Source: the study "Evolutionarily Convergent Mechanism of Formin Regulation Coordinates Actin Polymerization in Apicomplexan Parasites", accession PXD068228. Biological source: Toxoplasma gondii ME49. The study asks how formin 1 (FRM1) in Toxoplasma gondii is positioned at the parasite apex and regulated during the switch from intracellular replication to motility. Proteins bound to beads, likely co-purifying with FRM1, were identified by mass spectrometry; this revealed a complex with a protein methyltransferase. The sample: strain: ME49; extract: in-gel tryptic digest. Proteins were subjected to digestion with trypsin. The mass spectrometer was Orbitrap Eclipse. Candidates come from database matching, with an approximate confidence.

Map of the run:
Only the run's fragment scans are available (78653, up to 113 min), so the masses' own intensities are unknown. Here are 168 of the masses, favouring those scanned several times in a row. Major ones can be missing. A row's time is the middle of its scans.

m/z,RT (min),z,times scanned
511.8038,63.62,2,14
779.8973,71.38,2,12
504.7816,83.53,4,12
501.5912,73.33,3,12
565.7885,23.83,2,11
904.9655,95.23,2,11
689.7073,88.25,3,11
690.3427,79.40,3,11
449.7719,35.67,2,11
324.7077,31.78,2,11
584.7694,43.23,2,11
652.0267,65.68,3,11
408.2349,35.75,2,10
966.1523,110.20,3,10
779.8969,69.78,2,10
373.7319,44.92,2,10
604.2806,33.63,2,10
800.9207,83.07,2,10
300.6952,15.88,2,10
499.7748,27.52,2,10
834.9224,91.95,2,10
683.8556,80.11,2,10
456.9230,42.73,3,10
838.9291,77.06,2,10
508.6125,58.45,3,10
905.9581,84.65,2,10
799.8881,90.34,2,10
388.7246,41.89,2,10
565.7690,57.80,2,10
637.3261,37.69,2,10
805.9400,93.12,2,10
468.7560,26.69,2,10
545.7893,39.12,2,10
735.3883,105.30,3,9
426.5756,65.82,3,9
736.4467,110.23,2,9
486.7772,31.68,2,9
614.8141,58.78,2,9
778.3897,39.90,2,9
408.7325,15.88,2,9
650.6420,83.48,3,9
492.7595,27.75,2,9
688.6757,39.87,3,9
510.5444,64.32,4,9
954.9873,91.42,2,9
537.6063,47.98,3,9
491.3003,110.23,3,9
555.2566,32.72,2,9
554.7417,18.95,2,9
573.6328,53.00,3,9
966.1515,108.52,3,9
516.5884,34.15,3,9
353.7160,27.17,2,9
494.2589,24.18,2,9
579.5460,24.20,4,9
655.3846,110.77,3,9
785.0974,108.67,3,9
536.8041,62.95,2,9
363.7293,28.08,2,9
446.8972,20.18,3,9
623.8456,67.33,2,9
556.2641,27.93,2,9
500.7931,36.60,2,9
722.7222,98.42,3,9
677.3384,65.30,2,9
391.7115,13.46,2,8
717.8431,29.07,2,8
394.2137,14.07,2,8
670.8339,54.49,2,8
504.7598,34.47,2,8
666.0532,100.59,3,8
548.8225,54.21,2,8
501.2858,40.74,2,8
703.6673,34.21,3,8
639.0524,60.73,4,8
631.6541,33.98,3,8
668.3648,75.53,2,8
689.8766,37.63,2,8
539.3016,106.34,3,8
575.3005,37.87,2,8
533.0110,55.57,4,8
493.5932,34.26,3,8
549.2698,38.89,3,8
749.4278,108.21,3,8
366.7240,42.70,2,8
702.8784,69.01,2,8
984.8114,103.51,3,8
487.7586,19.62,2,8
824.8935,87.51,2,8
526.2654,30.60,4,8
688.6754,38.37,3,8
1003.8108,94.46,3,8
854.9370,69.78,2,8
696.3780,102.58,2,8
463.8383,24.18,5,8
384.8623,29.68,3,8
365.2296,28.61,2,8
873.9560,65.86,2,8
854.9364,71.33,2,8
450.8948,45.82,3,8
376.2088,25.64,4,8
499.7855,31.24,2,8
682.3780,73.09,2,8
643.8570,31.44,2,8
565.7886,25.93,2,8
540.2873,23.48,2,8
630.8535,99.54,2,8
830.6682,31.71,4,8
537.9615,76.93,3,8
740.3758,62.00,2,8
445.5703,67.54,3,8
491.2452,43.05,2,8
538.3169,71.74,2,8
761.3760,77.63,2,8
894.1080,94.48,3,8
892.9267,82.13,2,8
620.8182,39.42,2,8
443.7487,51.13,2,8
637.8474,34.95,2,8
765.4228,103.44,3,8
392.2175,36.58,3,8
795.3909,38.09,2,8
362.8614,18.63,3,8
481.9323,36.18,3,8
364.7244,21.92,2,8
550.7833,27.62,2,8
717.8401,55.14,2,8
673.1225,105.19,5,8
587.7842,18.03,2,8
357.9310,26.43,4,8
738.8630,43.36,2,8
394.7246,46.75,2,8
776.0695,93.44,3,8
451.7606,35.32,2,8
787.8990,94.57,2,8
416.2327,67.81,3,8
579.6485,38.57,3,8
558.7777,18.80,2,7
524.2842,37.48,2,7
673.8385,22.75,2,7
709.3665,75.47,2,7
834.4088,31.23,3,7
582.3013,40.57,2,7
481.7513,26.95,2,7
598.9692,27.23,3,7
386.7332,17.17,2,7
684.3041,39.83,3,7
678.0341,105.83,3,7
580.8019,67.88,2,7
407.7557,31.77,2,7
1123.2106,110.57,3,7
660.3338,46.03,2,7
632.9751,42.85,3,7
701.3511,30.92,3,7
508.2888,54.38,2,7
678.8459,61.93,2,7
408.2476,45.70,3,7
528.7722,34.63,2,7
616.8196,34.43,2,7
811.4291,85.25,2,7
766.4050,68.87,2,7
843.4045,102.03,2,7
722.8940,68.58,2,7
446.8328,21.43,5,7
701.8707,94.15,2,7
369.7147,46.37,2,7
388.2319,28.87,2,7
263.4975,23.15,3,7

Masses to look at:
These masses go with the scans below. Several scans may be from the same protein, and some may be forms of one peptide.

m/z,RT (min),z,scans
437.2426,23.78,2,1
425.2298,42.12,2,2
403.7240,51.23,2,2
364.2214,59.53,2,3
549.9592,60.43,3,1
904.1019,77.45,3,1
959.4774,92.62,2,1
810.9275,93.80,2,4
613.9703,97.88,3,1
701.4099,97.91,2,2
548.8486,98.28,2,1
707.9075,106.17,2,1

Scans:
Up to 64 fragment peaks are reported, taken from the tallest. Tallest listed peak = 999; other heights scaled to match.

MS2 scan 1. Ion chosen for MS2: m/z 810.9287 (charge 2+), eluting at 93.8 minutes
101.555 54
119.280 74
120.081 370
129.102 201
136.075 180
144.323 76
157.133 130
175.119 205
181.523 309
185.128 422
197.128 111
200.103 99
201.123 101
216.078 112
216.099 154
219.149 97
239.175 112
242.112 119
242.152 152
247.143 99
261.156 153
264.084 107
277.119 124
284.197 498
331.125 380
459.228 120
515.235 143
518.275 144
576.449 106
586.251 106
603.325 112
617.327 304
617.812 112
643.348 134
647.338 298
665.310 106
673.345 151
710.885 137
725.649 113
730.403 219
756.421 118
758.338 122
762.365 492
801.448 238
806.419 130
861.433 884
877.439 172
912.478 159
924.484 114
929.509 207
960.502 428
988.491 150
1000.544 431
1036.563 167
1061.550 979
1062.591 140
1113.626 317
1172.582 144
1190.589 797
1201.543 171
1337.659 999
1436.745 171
Rank 1: LAVFETVVDETIER
Confidence: 0.99
Protein: YagE family protein (TGME49_268630, A0A125YNR4)
Peak labels:
101.555 54 ?
119.280 74 ?
120.081 370 imm F
129.102 201 ?
136.075 180 ?
144.323 76 ?
157.133 130 a2
175.119 205 y1
181.523 309 ?
185.128 422 b2
197.128 111 ?
200.103 99 ?
201.123 101 int TV
216.078 112 ?
216.099 154 ?
219.149 97 int VF-CO
239.175 112 ?
242.112 119 ?
242.152 152 ?
247.143 99 int VF
261.156 153 ?
264.084 107 ?
277.119 124 int FE
284.197 498 b3
331.125 380 ?
459.228 120 ?
515.235 143 ?
518.275 144 ?
576.449 106 ?
586.251 106 ?
603.325 112 ?
617.327 304 ?
617.812 112 ?
643.348 134 b6-H2O
647.338 298 y5
665.310 106 ?
673.345 151 ?
710.885 137 ?
725.649 113 ?
730.403 219 ?
756.421 118 ?
758.338 122 ?
762.365 492 y6
801.448 238 ?
806.419 130 ?
861.433 884 y7
877.439 172 ?
912.478 159 ?
924.484 114 ?
929.509 207 ?
960.502 428 y8
988.491 150 ?
1000.544 431 ?
1036.563 167 ?
1061.550 979 y9
1062.591 140 ?
1113.626 317 ?
1172.582 144 y10-H2O
1190.589 797 y10
1201.543 171 ?
1337.659 999 y11
1436.745 171 ?

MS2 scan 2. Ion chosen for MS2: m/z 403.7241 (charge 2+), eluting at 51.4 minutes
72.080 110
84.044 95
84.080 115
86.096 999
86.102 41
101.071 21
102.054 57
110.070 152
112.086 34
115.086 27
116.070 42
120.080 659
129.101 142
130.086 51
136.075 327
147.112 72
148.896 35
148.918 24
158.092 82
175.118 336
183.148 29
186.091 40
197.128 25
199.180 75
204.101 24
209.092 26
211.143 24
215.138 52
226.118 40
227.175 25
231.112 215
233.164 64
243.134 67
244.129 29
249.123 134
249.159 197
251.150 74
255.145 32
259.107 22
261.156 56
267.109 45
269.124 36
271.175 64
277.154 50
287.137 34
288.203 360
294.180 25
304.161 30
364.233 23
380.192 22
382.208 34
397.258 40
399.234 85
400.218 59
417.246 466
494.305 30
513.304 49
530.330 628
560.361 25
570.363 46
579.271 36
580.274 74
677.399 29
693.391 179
Rank 1: ELNGVFK
Confidence: 0.40
Also possible: ELFGGVGK (0.10); other (0.50)
Peak labels, assuming the first:
72.080 110 imm V
84.044 95 imm E-H2O
84.080 115 imm K-NH3
86.096 999 imm L/I
86.102 41 ?
101.071 21 ?
102.054 57 a1
110.070 152 ?
112.086 34 ?
115.086 27 ?
116.070 42 ?
120.080 659 imm F
129.101 142 y1-H2O
130.086 51 y1-NH3
136.075 327 ?
147.112 72 y1
148.896 35 ?
148.918 24 ?
158.092 82 ?
175.118 336 ?
183.148 29 ?
186.091 40 ?
197.128 25 ?
199.180 75 ?
204.101 24 ?
209.092 26 ?
211.143 24 ?
215.138 52 a2
226.118 40 ?
227.175 25 ?
231.112 215 ?
233.164 64 ?
243.134 67 b2
244.129 29 ?
249.123 134 ?
249.159 197 ?
251.150 74 ?
255.145 32 ?
259.107 22 ?
261.156 56 ?
267.109 45 ?
269.124 36 ?
271.175 64 ?
277.154 50 y2-NH3
287.137 34 ?
288.203 360 ?
294.180 25 y2
304.161 30 ?
364.233 23 ?
380.192 22 ?
382.208 34 ?
397.258 40 ?
399.234 85 ?
400.218 59 ?
417.246 466 ?
494.305 30 ?
513.304 49 ?
530.330 628 ?
560.361 25 ?
570.363 46 ?
579.271 36 ?
580.274 74 ?
677.399 29 y6
693.391 179 ?

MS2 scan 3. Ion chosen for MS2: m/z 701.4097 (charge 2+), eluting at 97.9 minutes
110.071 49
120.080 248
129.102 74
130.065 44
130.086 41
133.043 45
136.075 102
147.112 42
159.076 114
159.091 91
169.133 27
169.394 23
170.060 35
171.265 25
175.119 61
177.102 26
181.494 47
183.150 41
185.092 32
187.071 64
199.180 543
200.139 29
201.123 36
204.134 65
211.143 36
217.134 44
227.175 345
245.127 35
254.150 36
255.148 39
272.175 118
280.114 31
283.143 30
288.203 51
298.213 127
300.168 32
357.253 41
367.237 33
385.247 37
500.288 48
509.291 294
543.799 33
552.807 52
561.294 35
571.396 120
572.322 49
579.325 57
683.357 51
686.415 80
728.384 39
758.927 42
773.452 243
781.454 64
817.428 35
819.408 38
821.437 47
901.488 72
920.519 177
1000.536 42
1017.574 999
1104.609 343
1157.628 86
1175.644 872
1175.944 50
Rank 1: LIASPFSDLAVLR
Confidence: 0.99
Protein: RNB family domain-containing protein (TGME49_239480, S8F4S1)
Peak labels:
110.071 49 ?
120.080 248 imm F
129.102 74 ?
130.065 44 ?
130.086 41 ?
133.043 45 ?
136.075 102 ?
147.112 42 ?
159.076 114 int AS
159.091 91 ?
169.133 27 ?
169.394 23 ?
170.060 35 ?
171.265 25 ?
175.119 61 y1
177.102 26 ?
181.494 47 ?
183.150 41 ?
185.092 32 int SP
187.071 64 ?
199.180 543 a2
200.139 29 ?
201.123 36 ?
204.134 65 ?
211.143 36 ?
217.134 44 int PF-CO
227.175 345 b2
245.127 35 int PF
254.150 36 ?
255.148 39 ?
272.175 118 ?
280.114 31 ?
283.143 30 ?
288.203 51 y2
298.213 127 b3
300.168 32 ?
357.253 41 a4
367.237 33 b4-H2O
385.247 37 b4
500.288 48 y9-H2O++
509.291 294 y9++
543.799 33 y10-H2O++
552.807 52 y10++
561.294 35 ?
571.396 120 y5
572.322 49 ?
579.325 57 y11-H2O++
683.357 51 ?
686.415 80 y6
728.384 39 ?
758.927 42 ?
773.452 243 y7
781.454 64 ?
817.428 35 ?
819.408 38 ?
821.437 47 ?
901.488 72 ?
920.519 177 y8
1000.536 42 ?
1017.574 999 y9
1104.609 343 y10
1157.628 86 y11-H2O
1175.644 872 y11
1175.944 50 ?

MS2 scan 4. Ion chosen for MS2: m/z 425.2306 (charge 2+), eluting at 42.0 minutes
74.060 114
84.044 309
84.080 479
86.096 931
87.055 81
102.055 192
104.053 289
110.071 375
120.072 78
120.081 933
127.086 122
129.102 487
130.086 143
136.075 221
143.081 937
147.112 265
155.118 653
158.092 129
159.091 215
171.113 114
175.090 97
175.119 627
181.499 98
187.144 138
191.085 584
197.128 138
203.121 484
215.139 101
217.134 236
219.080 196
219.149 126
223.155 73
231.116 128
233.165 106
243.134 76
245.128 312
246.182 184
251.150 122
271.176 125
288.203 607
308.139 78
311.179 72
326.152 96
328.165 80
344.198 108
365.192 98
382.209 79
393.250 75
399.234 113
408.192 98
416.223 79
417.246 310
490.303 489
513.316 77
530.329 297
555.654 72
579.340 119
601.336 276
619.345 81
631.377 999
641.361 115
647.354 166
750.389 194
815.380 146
Rank 1: VMEPFVK
Confidence: 0.95
Protein: YagE family protein (TGME49_268630, A0A125YNR4)
Peak labels:
74.060 114 ?
84.044 309 imm E-H2O
84.080 479 imm K-NH3
86.096 931 ?
87.055 81 ?
102.055 192 imm E
104.053 289 imm M
110.071 375 ?
120.072 78 ?
120.081 933 imm F
127.086 122 ?
129.102 487 y1-H2O
130.086 143 y1-NH3
136.075 221 ?
143.081 937 ?
147.112 265 y1
155.118 653 ?
158.092 129 ?
159.091 215 ?
171.113 114 ?
175.090 97 ?
175.119 627 ?
181.499 98 ?
187.144 138 ?
191.085 584 ?
197.128 138 ?
203.121 484 a2
215.139 101 ?
217.134 236 ?
219.080 196 ?
219.149 126 ?
223.155 73 ?
231.116 128 b2
233.165 106 ?
243.134 76 ?
245.128 312 ?
246.182 184 y2
251.150 122 ?
271.176 125 ?
288.203 607 ?
308.139 78 ?
311.179 72 ?
326.152 96 ?
328.165 80 ?
344.198 108 int PFV
365.192 98 ?
382.209 79 ?
393.250 75 y3
399.234 113 ?
408.192 98 ?
416.223 79 prec-H2O++
417.246 310 ?
490.303 489 y4
513.316 77 ?
530.329 297 ?
555.654 72 ?
579.340 119 ?
601.336 276 y5-H2O
619.345 81 y5
631.377 999 ?
641.361 115 ?
647.354 166 ?
750.389 194 y6
815.380 146 ?

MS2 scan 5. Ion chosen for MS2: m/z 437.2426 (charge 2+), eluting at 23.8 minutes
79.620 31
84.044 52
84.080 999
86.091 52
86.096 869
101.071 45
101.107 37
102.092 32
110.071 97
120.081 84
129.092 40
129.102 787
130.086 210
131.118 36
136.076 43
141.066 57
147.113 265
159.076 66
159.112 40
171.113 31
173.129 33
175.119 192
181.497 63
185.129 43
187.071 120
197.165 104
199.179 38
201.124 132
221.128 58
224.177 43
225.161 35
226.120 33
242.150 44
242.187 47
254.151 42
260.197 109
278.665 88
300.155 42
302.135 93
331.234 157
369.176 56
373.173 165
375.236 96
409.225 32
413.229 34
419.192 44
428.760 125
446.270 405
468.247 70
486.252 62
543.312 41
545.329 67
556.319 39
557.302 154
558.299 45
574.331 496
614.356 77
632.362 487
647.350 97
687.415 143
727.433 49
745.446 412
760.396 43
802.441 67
Rank 1: ADIQASIR
Confidence: 0.99
Protein: YagE family protein (TGME49_268630, A0A125YNR4)
Peak labels:
79.620 31 ?
84.044 52 imm Q-NH3
84.080 999 ?
86.091 52 ?
86.096 869 imm L/I
101.071 45 imm Q
101.107 37 ?
102.092 32 ?
110.071 97 ?
120.081 84 ?
129.092 40 ?
129.102 787 ?
130.086 210 ?
131.118 36 ?
136.076 43 ?
141.066 57 ?
147.113 265 ?
159.076 66 a2
159.112 40 ?
171.113 31 ?
173.129 33 ?
175.119 192 y1
181.497 63 ?
185.129 43 ?
187.071 120 b2
197.165 104 ?
199.179 38 ?
201.124 132 ?
221.128 58 ?
224.177 43 ?
225.161 35 ?
226.120 33 ?
242.150 44 ?
242.187 47 ?
254.151 42 ?
260.197 109 ?
278.665 88 y5-H2O++
300.155 42 b3
302.135 93 ?
331.234 157 ?
369.176 56 ?
373.173 165 ?
375.236 96 y3
409.225 32 ?
413.229 34 ?
419.192 44 ?
428.760 125 ?
446.270 405 y4
468.247 70 ?
486.252 62 ?
543.312 41 ?
545.329 67 ?
556.319 39 y5-H2O
557.302 154 y5-NH3
558.299 45 ?
574.331 496 y5
614.356 77 ?
632.362 487 ?
647.350 97 ?
687.415 143 y6
727.433 49 ?
745.446 412 ?
760.396 43 ?
802.441 67 y7
Likely also present: KLSVDALK [z=2] - 147.113 is y1; 242.187 is b2; 260.197 is y2; 331.234 is y3; 543.312 is b5; 545.329 is y5; 632.362 is y6; 727.433 is b7; 745.446 is y7

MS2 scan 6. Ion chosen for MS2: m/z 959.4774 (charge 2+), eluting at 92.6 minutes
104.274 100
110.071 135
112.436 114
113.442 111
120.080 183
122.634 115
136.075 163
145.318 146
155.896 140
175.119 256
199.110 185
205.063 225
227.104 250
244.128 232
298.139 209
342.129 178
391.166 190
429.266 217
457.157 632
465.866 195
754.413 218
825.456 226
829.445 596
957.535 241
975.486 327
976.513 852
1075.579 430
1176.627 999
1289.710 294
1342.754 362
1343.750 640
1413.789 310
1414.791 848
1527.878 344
Rank 1: TAPEDDITVFPDDTLLR
Confidence: 0.90
Protein: RNB family domain-containing protein (TGME49_239480, S8F4S1)
Peak labels:
104.274 100 ?
110.071 135 ?
112.436 114 ?
113.442 111 ?
120.080 183 imm F
122.634 115 ?
136.075 163 ?
145.318 146 ?
155.896 140 ?
175.119 256 y1
199.110 185 ?
205.063 225 ?
227.104 250 ?
244.128 232 ?
298.139 209 int APE
342.129 178 int PED
391.166 190 ?
429.266 217 ?
457.157 632 int PEDD
465.866 195 ?
754.413 218 ?
825.456 226 ?
829.445 596 y7
957.535 241 ?
975.486 327 ?
976.513 852 y8
1075.579 430 y9
1176.627 999 y10
1289.710 294 y11
1342.754 362 ?
1343.750 640 ?
1413.789 310 ?
1414.791 848 ?
1527.878 344 ?

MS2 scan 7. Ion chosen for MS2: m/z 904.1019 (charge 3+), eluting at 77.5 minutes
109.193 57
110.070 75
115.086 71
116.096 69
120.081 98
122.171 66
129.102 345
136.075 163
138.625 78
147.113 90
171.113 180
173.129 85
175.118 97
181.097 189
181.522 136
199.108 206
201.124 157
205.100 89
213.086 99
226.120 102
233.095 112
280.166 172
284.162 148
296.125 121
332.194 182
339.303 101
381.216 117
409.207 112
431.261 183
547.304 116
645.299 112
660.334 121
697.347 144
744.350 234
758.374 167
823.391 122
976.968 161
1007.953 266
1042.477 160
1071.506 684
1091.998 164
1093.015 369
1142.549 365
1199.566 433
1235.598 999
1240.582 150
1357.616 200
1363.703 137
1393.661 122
Rank 1: IDPTVTMMTVEEKPDVTYNDVGGAK
Confidence: 0.90
Protein: 26S proteasome regulatory subunit 7, putative (TGME49_277500, A0A125YSK6)
Peak labels:
109.193 57 ?
110.070 75 ?
115.086 71 ?
116.096 69 ?
120.081 98 ?
122.171 66 ?
129.102 345 y1-H2O
136.075 163 imm Y
138.625 78 ?
147.113 90 y1
171.113 180 int PT-CO
173.129 85 ?
175.118 97 ?
181.097 189 int PT-H2O
181.522 136 ?
199.108 206 int PT
201.124 157 a2
205.100 89 int TM-CO
213.086 99 int DP
226.120 102 ?
233.095 112 int TM
280.166 172 ?
284.162 148 ?
296.125 121 ?
332.194 182 y4
339.303 101 ?
381.216 117 ?
409.207 112 b4-H2O
431.261 183 y5
547.304 116 ?
645.299 112 ?
660.334 121 y7
697.347 144 ?
744.350 234 ?
758.374 167 b7
823.391 122 y8
976.968 161 y18++
1007.953 266 ?
1042.477 160 y19++
1071.506 684 b10-H2O
1091.998 164 ?
1093.015 369 y20++
1142.549 365 y21++
1199.566 433 ?
1235.598 999 y12
1240.582 150 ?
1357.616 200 ?
1363.703 137 y13
1393.661 122 ?

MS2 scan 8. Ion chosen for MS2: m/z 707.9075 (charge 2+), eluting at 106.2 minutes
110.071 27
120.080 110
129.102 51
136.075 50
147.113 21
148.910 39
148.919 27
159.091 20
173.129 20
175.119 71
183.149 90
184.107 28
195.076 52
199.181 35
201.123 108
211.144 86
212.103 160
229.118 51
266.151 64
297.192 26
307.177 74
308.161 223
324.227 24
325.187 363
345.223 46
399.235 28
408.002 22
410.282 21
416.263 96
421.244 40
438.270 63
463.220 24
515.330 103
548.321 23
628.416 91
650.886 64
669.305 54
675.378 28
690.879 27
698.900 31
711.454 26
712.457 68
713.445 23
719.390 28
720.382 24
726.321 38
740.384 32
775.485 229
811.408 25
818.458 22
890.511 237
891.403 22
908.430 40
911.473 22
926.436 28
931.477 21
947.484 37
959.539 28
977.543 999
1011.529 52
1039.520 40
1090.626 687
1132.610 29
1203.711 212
Rank 1: NPLLSDFLVAGLR
Confidence: 0.99
Protein: RNB family domain-containing protein (TGME49_239480, S8F4S1)
Peak labels:
110.071 27 ?
120.080 110 imm F
129.102 51 ?
136.075 50 ?
147.113 21 ?
148.910 39 ?
148.919 27 ?
159.091 20 ?
173.129 20 int LS-CO
175.119 71 y1
183.149 90 int PL-CO
184.107 28 a2
195.076 52 b2-NH3
199.181 35 ?
201.123 108 int LS
211.144 86 int PL
212.103 160 b2
229.118 51 ?
266.151 64 ?
297.192 26 a3
307.177 74 b3-H2O
308.161 223 b3-NH3
324.227 24 int PLL
325.187 363 b3
345.223 46 y3
399.235 28 y4-NH3
408.002 22 ?
410.282 21 ?
416.263 96 y4
421.244 40 b4-NH3
438.270 63 b4
463.220 24 int LSDF
515.330 103 y5
548.321 23 ?
628.416 91 y6
650.886 64 y12++
669.305 54 ?
675.378 28 ?
690.879 27 ?
698.900 31 prec-H2O++
711.454 26 ?
712.457 68 ?
713.445 23 ?
719.390 28 ?
720.382 24 ?
726.321 38 ?
740.384 32 ?
775.485 229 y7
811.408 25 ?
818.458 22 ?
890.511 237 y8
891.403 22 ?
908.430 40 ?
911.473 22 ?
926.436 28 ?
931.477 21 ?
947.484 37 ?
959.539 28 y9-H2O
977.543 999 y9
1011.529 52 ?
1039.520 40 ?
1090.626 687 y10
1132.610 29 ?
1203.711 212 y11

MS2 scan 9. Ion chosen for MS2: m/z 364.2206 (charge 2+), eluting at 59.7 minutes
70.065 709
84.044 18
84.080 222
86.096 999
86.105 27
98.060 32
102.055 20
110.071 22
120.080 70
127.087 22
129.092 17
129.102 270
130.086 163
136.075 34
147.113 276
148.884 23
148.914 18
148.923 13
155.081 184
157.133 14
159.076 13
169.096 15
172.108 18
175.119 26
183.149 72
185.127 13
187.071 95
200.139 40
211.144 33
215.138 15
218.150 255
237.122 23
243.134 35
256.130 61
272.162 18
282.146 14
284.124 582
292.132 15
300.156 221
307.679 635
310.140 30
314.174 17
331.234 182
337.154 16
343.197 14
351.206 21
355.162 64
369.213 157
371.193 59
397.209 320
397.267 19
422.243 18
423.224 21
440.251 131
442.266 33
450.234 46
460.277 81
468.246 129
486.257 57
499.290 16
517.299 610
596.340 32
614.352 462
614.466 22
Rank 1: LPEGLAK
Confidence: 0.70
Also possible: LPGELAK (0.25)
Protein: YagE family protein (TGME49_268630, A0A125YNR4), if the peptide is right
Peak labels, assuming the first:
70.065 709 imm P
84.044 18 imm E-H2O
84.080 222 imm K-NH3
86.096 999 imm L/I
86.105 27 ?
98.060 32 ?
102.055 20 imm E
110.071 22 ?
120.080 70 ?
127.087 22 ?
129.092 17 ?
129.102 270 y1-H2O
130.086 163 y1-NH3
136.075 34 ?
147.113 276 y1
148.884 23 ?
148.914 18 ?
148.923 13 ?
155.081 184 ?
157.133 14 int LA-CO
159.076 13 int EG-CO
169.096 15 ?
172.108 18 ?
175.119 26 ?
183.149 72 a2
185.127 13 int LA
187.071 95 int EG
200.139 40 y2-H2O
211.144 33 b2
215.138 15 ?
218.150 255 y2
237.122 23 ?
243.134 35 ?
256.130 61 ?
272.162 18 ?
282.146 14 int EGL-H2O
284.124 582 int PEG
292.132 15 ?
300.156 221 int EGL
307.679 635 y6++
310.140 30 ?
314.174 17 ?
331.234 182 y3
337.154 16 ?
343.197 14 ?
351.206 21 ?
355.162 64 ?
369.213 157 a4
371.193 59 int EGLA
397.209 320 b4
397.267 19 ?
422.243 18 ?
423.224 21 ?
440.251 131 ?
442.266 33 ?
450.234 46 ?
460.277 81 ?
468.246 129 int PEGLA
486.257 57 ?
499.290 16 y5-H2O
517.299 610 y5
596.340 32 y6-H2O
614.352 462 y6
614.466 22 ?

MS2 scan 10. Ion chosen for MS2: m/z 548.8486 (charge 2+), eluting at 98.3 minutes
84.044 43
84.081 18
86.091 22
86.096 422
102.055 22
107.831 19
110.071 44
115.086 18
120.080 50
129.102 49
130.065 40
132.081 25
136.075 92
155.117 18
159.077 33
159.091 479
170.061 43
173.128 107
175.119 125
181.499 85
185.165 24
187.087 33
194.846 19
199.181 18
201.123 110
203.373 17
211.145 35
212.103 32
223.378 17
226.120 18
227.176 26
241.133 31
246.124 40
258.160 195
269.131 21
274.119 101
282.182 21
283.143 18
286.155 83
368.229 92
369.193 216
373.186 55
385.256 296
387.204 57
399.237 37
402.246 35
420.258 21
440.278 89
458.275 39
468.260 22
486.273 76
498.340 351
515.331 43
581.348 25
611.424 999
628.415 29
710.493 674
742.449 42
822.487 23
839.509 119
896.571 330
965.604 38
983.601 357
Rank 1: ISWVLIPLR
Confidence: 0.99
Protein: RNB family domain-containing protein (TGME49_239480, S8F4S1)
Peak labels:
84.044 43 ?
84.081 18 ?
86.091 22 ?
86.096 422 imm L/I
102.055 22 ?
107.831 19 ?
110.071 44 ?
115.086 18 ?
120.080 50 ?
129.102 49 ?
130.065 40 ?
132.081 25 ?
136.075 92 ?
155.117 18 ?
159.077 33 ?
159.091 479 imm W
170.061 43 ?
173.128 107 a2
175.119 125 y1
181.499 85 ?
185.165 24 ?
187.087 33 ?
194.846 19 ?
199.181 18 int LI-CO
201.123 110 b2
203.373 17 ?
211.145 35 int IP
212.103 32 ?
223.378 17 ?
226.120 18 ?
227.176 26 int LI
241.133 31 ?
246.124 40 int SW-CO
258.160 195 int WV-CO
269.131 21 ?
274.119 101 int SW
282.182 21 ?
283.143 18 ?
286.155 83 int WV
368.229 92 y3-NH3
369.193 216 b3-H2O
373.186 55 int SWV
385.256 296 y3
387.204 57 b3
399.237 37 int WVL
402.246 35 ?
420.258 21 ?
440.278 89 y7-NH3++
458.275 39 a4
468.260 22 b4-H2O
486.273 76 b4
498.340 351 y4
515.331 43 ?
581.348 25 b5-H2O
611.424 999 y5
628.415 29 ?
710.493 674 y6
742.449 42 ?
822.487 23 ?
839.509 119 ?
896.571 330 y7
965.604 38 ?
983.601 357 y8

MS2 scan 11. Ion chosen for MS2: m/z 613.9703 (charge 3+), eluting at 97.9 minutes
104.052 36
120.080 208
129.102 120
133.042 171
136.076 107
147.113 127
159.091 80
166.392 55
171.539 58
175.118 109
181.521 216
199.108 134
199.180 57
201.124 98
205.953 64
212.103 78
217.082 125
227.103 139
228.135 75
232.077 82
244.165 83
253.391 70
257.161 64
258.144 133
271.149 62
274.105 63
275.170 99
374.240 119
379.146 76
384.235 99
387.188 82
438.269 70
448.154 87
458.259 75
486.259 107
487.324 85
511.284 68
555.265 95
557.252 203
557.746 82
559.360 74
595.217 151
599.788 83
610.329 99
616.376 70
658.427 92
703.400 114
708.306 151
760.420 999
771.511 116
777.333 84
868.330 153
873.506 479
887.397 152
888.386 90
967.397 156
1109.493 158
Rank 1: TDAC[+57.0215]FIC[+57.0215]VIGSELVQK
Confidence: 0.99
Protein: 26S proteasome regulatory subunit 7, putative (TGME49_277500, A0A125YSK6)
Peak labels:
104.052 36 ?
120.080 208 imm F
129.102 120 y1-H2O
133.042 171 imm C(cam)
136.076 107 ?
147.113 127 y1
159.091 80 ?
166.392 55 ?
171.539 58 ?
175.118 109 ?
181.521 216 ?
199.108 134 ?
199.180 57 ?
201.124 98 ?
205.953 64 ?
212.103 78 ?
217.082 125 b2
227.103 139 ?
228.135 75 int VQ
232.077 82 int AC[+57.0215]
244.165 83 y4++
253.391 70 ?
257.161 64 y2-H2O
258.144 133 y2-NH3
271.149 62 ?
274.105 63 int GSE
275.170 99 y2
374.240 119 y3
379.146 76 int AC[+57.0215]F
384.235 99 ?
387.188 82 int IGSE
438.269 70 ?
448.154 87 b4
458.259 75 ?
486.259 107 ?
487.324 85 y4
511.284 68 ?
555.265 95 ?
557.252 203 ?
557.746 82 ?
559.360 74 ?
595.217 151 b5
599.788 83 ?
610.329 99 ?
616.376 70 y5
658.427 92 ?
703.400 114 y6
708.306 151 b6
760.420 999 y7
771.511 116 ?
777.333 84 ?
868.330 153 b7
873.506 479 y8
887.397 152 ?
888.386 90 ?
967.397 156 b8
1109.493 158 ?

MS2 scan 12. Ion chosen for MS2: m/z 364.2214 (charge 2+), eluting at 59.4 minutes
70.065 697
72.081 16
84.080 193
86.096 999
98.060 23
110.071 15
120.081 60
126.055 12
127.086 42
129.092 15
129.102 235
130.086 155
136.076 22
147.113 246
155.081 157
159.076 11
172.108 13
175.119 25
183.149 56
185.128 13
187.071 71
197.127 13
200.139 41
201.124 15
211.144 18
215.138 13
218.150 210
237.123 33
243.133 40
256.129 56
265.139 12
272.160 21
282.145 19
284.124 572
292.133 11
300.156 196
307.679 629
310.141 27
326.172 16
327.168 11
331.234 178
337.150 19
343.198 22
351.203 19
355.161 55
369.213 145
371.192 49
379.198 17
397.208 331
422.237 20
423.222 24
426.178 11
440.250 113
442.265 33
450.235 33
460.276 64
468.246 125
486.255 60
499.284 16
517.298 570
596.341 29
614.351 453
Rank 1: LPEGLAK
Confidence: 0.70
Also possible: LPGELAK (0.30)
Protein: YagE family protein (TGME49_268630, A0A125YNR4), if the peptide is right
Peak labels, assuming the first:
70.065 697 imm P
72.081 16 ?
84.080 193 imm K-NH3
86.096 999 imm L/I
98.060 23 ?
110.071 15 ?
120.081 60 ?
126.055 12 ?
127.086 42 ?
129.092 15 ?
129.102 235 y1-H2O
130.086 155 y1-NH3
136.076 22 ?
147.113 246 y1
155.081 157 ?
159.076 11 int EG-CO
172.108 13 ?
175.119 25 ?
183.149 56 a2
185.128 13 int LA
187.071 71 int EG
197.127 13 ?
200.139 41 y2-H2O
201.124 15 y2-NH3
211.144 18 b2
215.138 13 ?
218.150 210 y2
237.123 33 ?
243.133 40 ?
256.129 56 ?
265.139 12 ?
272.160 21 ?
282.145 19 int EGL-H2O
284.124 572 int PEG
292.133 11 ?
300.156 196 int EGL
307.679 629 y6++
310.141 27 ?
326.172 16 ?
327.168 11 ?
331.234 178 y3
337.150 19 ?
343.198 22 ?
351.203 19 ?
355.161 55 ?
369.213 145 a4
371.192 49 int EGLA
379.198 17 b4-H2O
397.208 331 b4
422.237 20 ?
423.222 24 ?
426.178 11 ?
440.250 113 ?
442.265 33 ?
450.235 33 ?
460.276 64 ?
468.246 125 int PEGLA
486.255 60 ?
499.284 16 y5-H2O
517.298 570 y5
596.341 29 y6-H2O
614.351 453 y6

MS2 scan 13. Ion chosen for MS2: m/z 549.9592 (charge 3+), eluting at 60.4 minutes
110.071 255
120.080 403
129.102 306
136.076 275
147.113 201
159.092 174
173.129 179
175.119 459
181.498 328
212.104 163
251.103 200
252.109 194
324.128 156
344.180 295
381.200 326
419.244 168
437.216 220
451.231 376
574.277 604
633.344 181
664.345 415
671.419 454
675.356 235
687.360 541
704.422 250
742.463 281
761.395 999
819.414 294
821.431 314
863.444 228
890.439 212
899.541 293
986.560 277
Rank 1: ADHIHLVTPNVFER
Confidence: 0.99
Protein: YagE family protein (TGME49_268630, A0A125YNR4)
Peak labels:
110.071 255 imm H
120.080 403 imm F
129.102 306 ?
136.076 275 ?
147.113 201 ?
159.092 174 ?
173.129 179 ?
175.119 459 y1
181.498 328 ?
212.104 163 int PN
251.103 200 ?
252.109 194 ?
324.128 156 b3
344.180 295 b6++
381.200 326 y6++
419.244 168 ?
437.216 220 b4
451.231 376 y3
574.277 604 b5
633.344 181 ?
664.345 415 y5
671.419 454 ?
675.356 235 ?
687.360 541 b6
704.422 250 ?
742.463 281 ?
761.395 999 y6
819.414 294 ?
821.431 314 ?
863.444 228 ?
890.439 212 ?
899.541 293 ?
986.560 277 ?

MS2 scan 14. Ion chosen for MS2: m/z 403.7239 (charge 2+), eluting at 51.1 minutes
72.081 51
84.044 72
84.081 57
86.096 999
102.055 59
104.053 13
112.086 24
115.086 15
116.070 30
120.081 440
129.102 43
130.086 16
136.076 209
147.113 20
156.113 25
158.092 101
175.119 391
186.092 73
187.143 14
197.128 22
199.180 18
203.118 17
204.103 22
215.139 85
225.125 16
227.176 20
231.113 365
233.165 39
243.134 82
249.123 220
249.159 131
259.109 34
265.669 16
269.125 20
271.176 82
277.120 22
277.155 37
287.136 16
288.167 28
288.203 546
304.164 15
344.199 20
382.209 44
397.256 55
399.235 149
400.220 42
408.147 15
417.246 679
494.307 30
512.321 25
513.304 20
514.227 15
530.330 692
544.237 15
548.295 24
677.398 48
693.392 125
Rank 1: ELFGGVGK
Confidence: 0.50
Also possible: other (0.50)
Protein: Uncharacterized protein (TGRH88_083700, A0A7J6KG36), if the peptide is right
Peak labels:
72.081 51 imm V
84.044 72 imm E-H2O
84.081 57 imm K-NH3
86.096 999 imm L/I
102.055 59 a1
104.053 13 ?
112.086 24 ?
115.086 15 ?
116.070 30 ?
120.081 440 imm F
129.102 43 y1-H2O
130.086 16 y1-NH3
136.076 209 ?
147.113 20 y1
156.113 25 ?
158.092 101 ?
175.119 391 ?
186.092 73 ?
187.143 14 ?
197.128 22 ?
199.180 18 ?
203.118 17 ?
204.103 22 ?
215.139 85 a2
225.125 16 b2-H2O
227.176 20 ?
231.113 365 ?
233.165 39 ?
243.134 82 b2
249.123 220 ?
249.159 131 ?
259.109 34 ?
265.669 16 ?
269.125 20 ?
271.176 82 ?
277.120 22 ?
277.155 37 ?
287.136 16 ?
288.167 28 ?
288.203 546 ?
304.164 15 ?
344.199 20 ?
382.209 44 ?
397.256 55 ?
399.235 149 ?
400.220 42 y5-NH3
408.147 15 ?
417.246 679 y5
494.307 30 ?
512.321 25 ?
513.304 20 ?
514.227 15 ?
530.330 692 ?
544.237 15 ?
548.295 24 ?
677.398 48 y7
693.392 125 ?

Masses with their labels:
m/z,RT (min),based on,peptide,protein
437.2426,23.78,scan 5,ADIQASIR,YagE family protein (A0A125YNR4)
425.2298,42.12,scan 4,VMEPFVK,YagE family protein (A0A125YNR4)
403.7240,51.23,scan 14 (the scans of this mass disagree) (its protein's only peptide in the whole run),ELFGGVGK (uncertain),"Uncharacterized protein (A0A7J6KG36), if the peptide is right (rests on one peptide)"
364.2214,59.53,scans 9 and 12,LPEGLAK (uncertain),"YagE family protein (A0A125YNR4), if the peptide is right"
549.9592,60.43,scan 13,ADHIHLVTPNVFER,YagE family protein (A0A125YNR4)
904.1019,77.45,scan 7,IDPTVTMMTVEEKPDVTYNDVGGAK,"26S proteasome regulatory subunit 7, putative (A0A125YSK6)"
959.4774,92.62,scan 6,TAPEDDITVFPDDTLLR,RNB family domain-containing protein (S8F4S1)
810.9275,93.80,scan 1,LAVFETVVDETIER,YagE family protein (A0A125YNR4)
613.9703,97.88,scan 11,TDAC[+57.0215]FIC[+57.0215]VIGSELVQK,"26S proteasome regulatory subunit 7, putative (A0A125YSK6)"
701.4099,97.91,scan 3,LIASPFSDLAVLR,RNB family domain-containing protein (S8F4S1)
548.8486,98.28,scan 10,ISWVLIPLR,RNB family domain-containing protein (S8F4S1)
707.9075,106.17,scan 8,NPLLSDFLVAGLR,RNB family domain-containing protein (S8F4S1)

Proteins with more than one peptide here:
- Scans 1, 4, 5 and 13: 4 peptides of YagE family protein (TGME49_268630, A0A125YNR4). These scans cover residues 58-65, 152-158, 182-195 and 208-221 of its 350 residues. Scans 9 and 12 may belong here too.
- Scans 3, 6, 8 and 10: 4 peptides of RNB family domain-containing protein (TGME49_239480, S8F4S1). These scans cover residues 152-164, 341-357, 365-373 and 812-824 of its 1165 residues.
- Scans 7 and 11: 2 peptides of 26S proteasome regulatory subunit 7, putative (TGME49_277500, A0A125YSK6). These scans cover residues 197-221 and 273-288 of its 476 residues.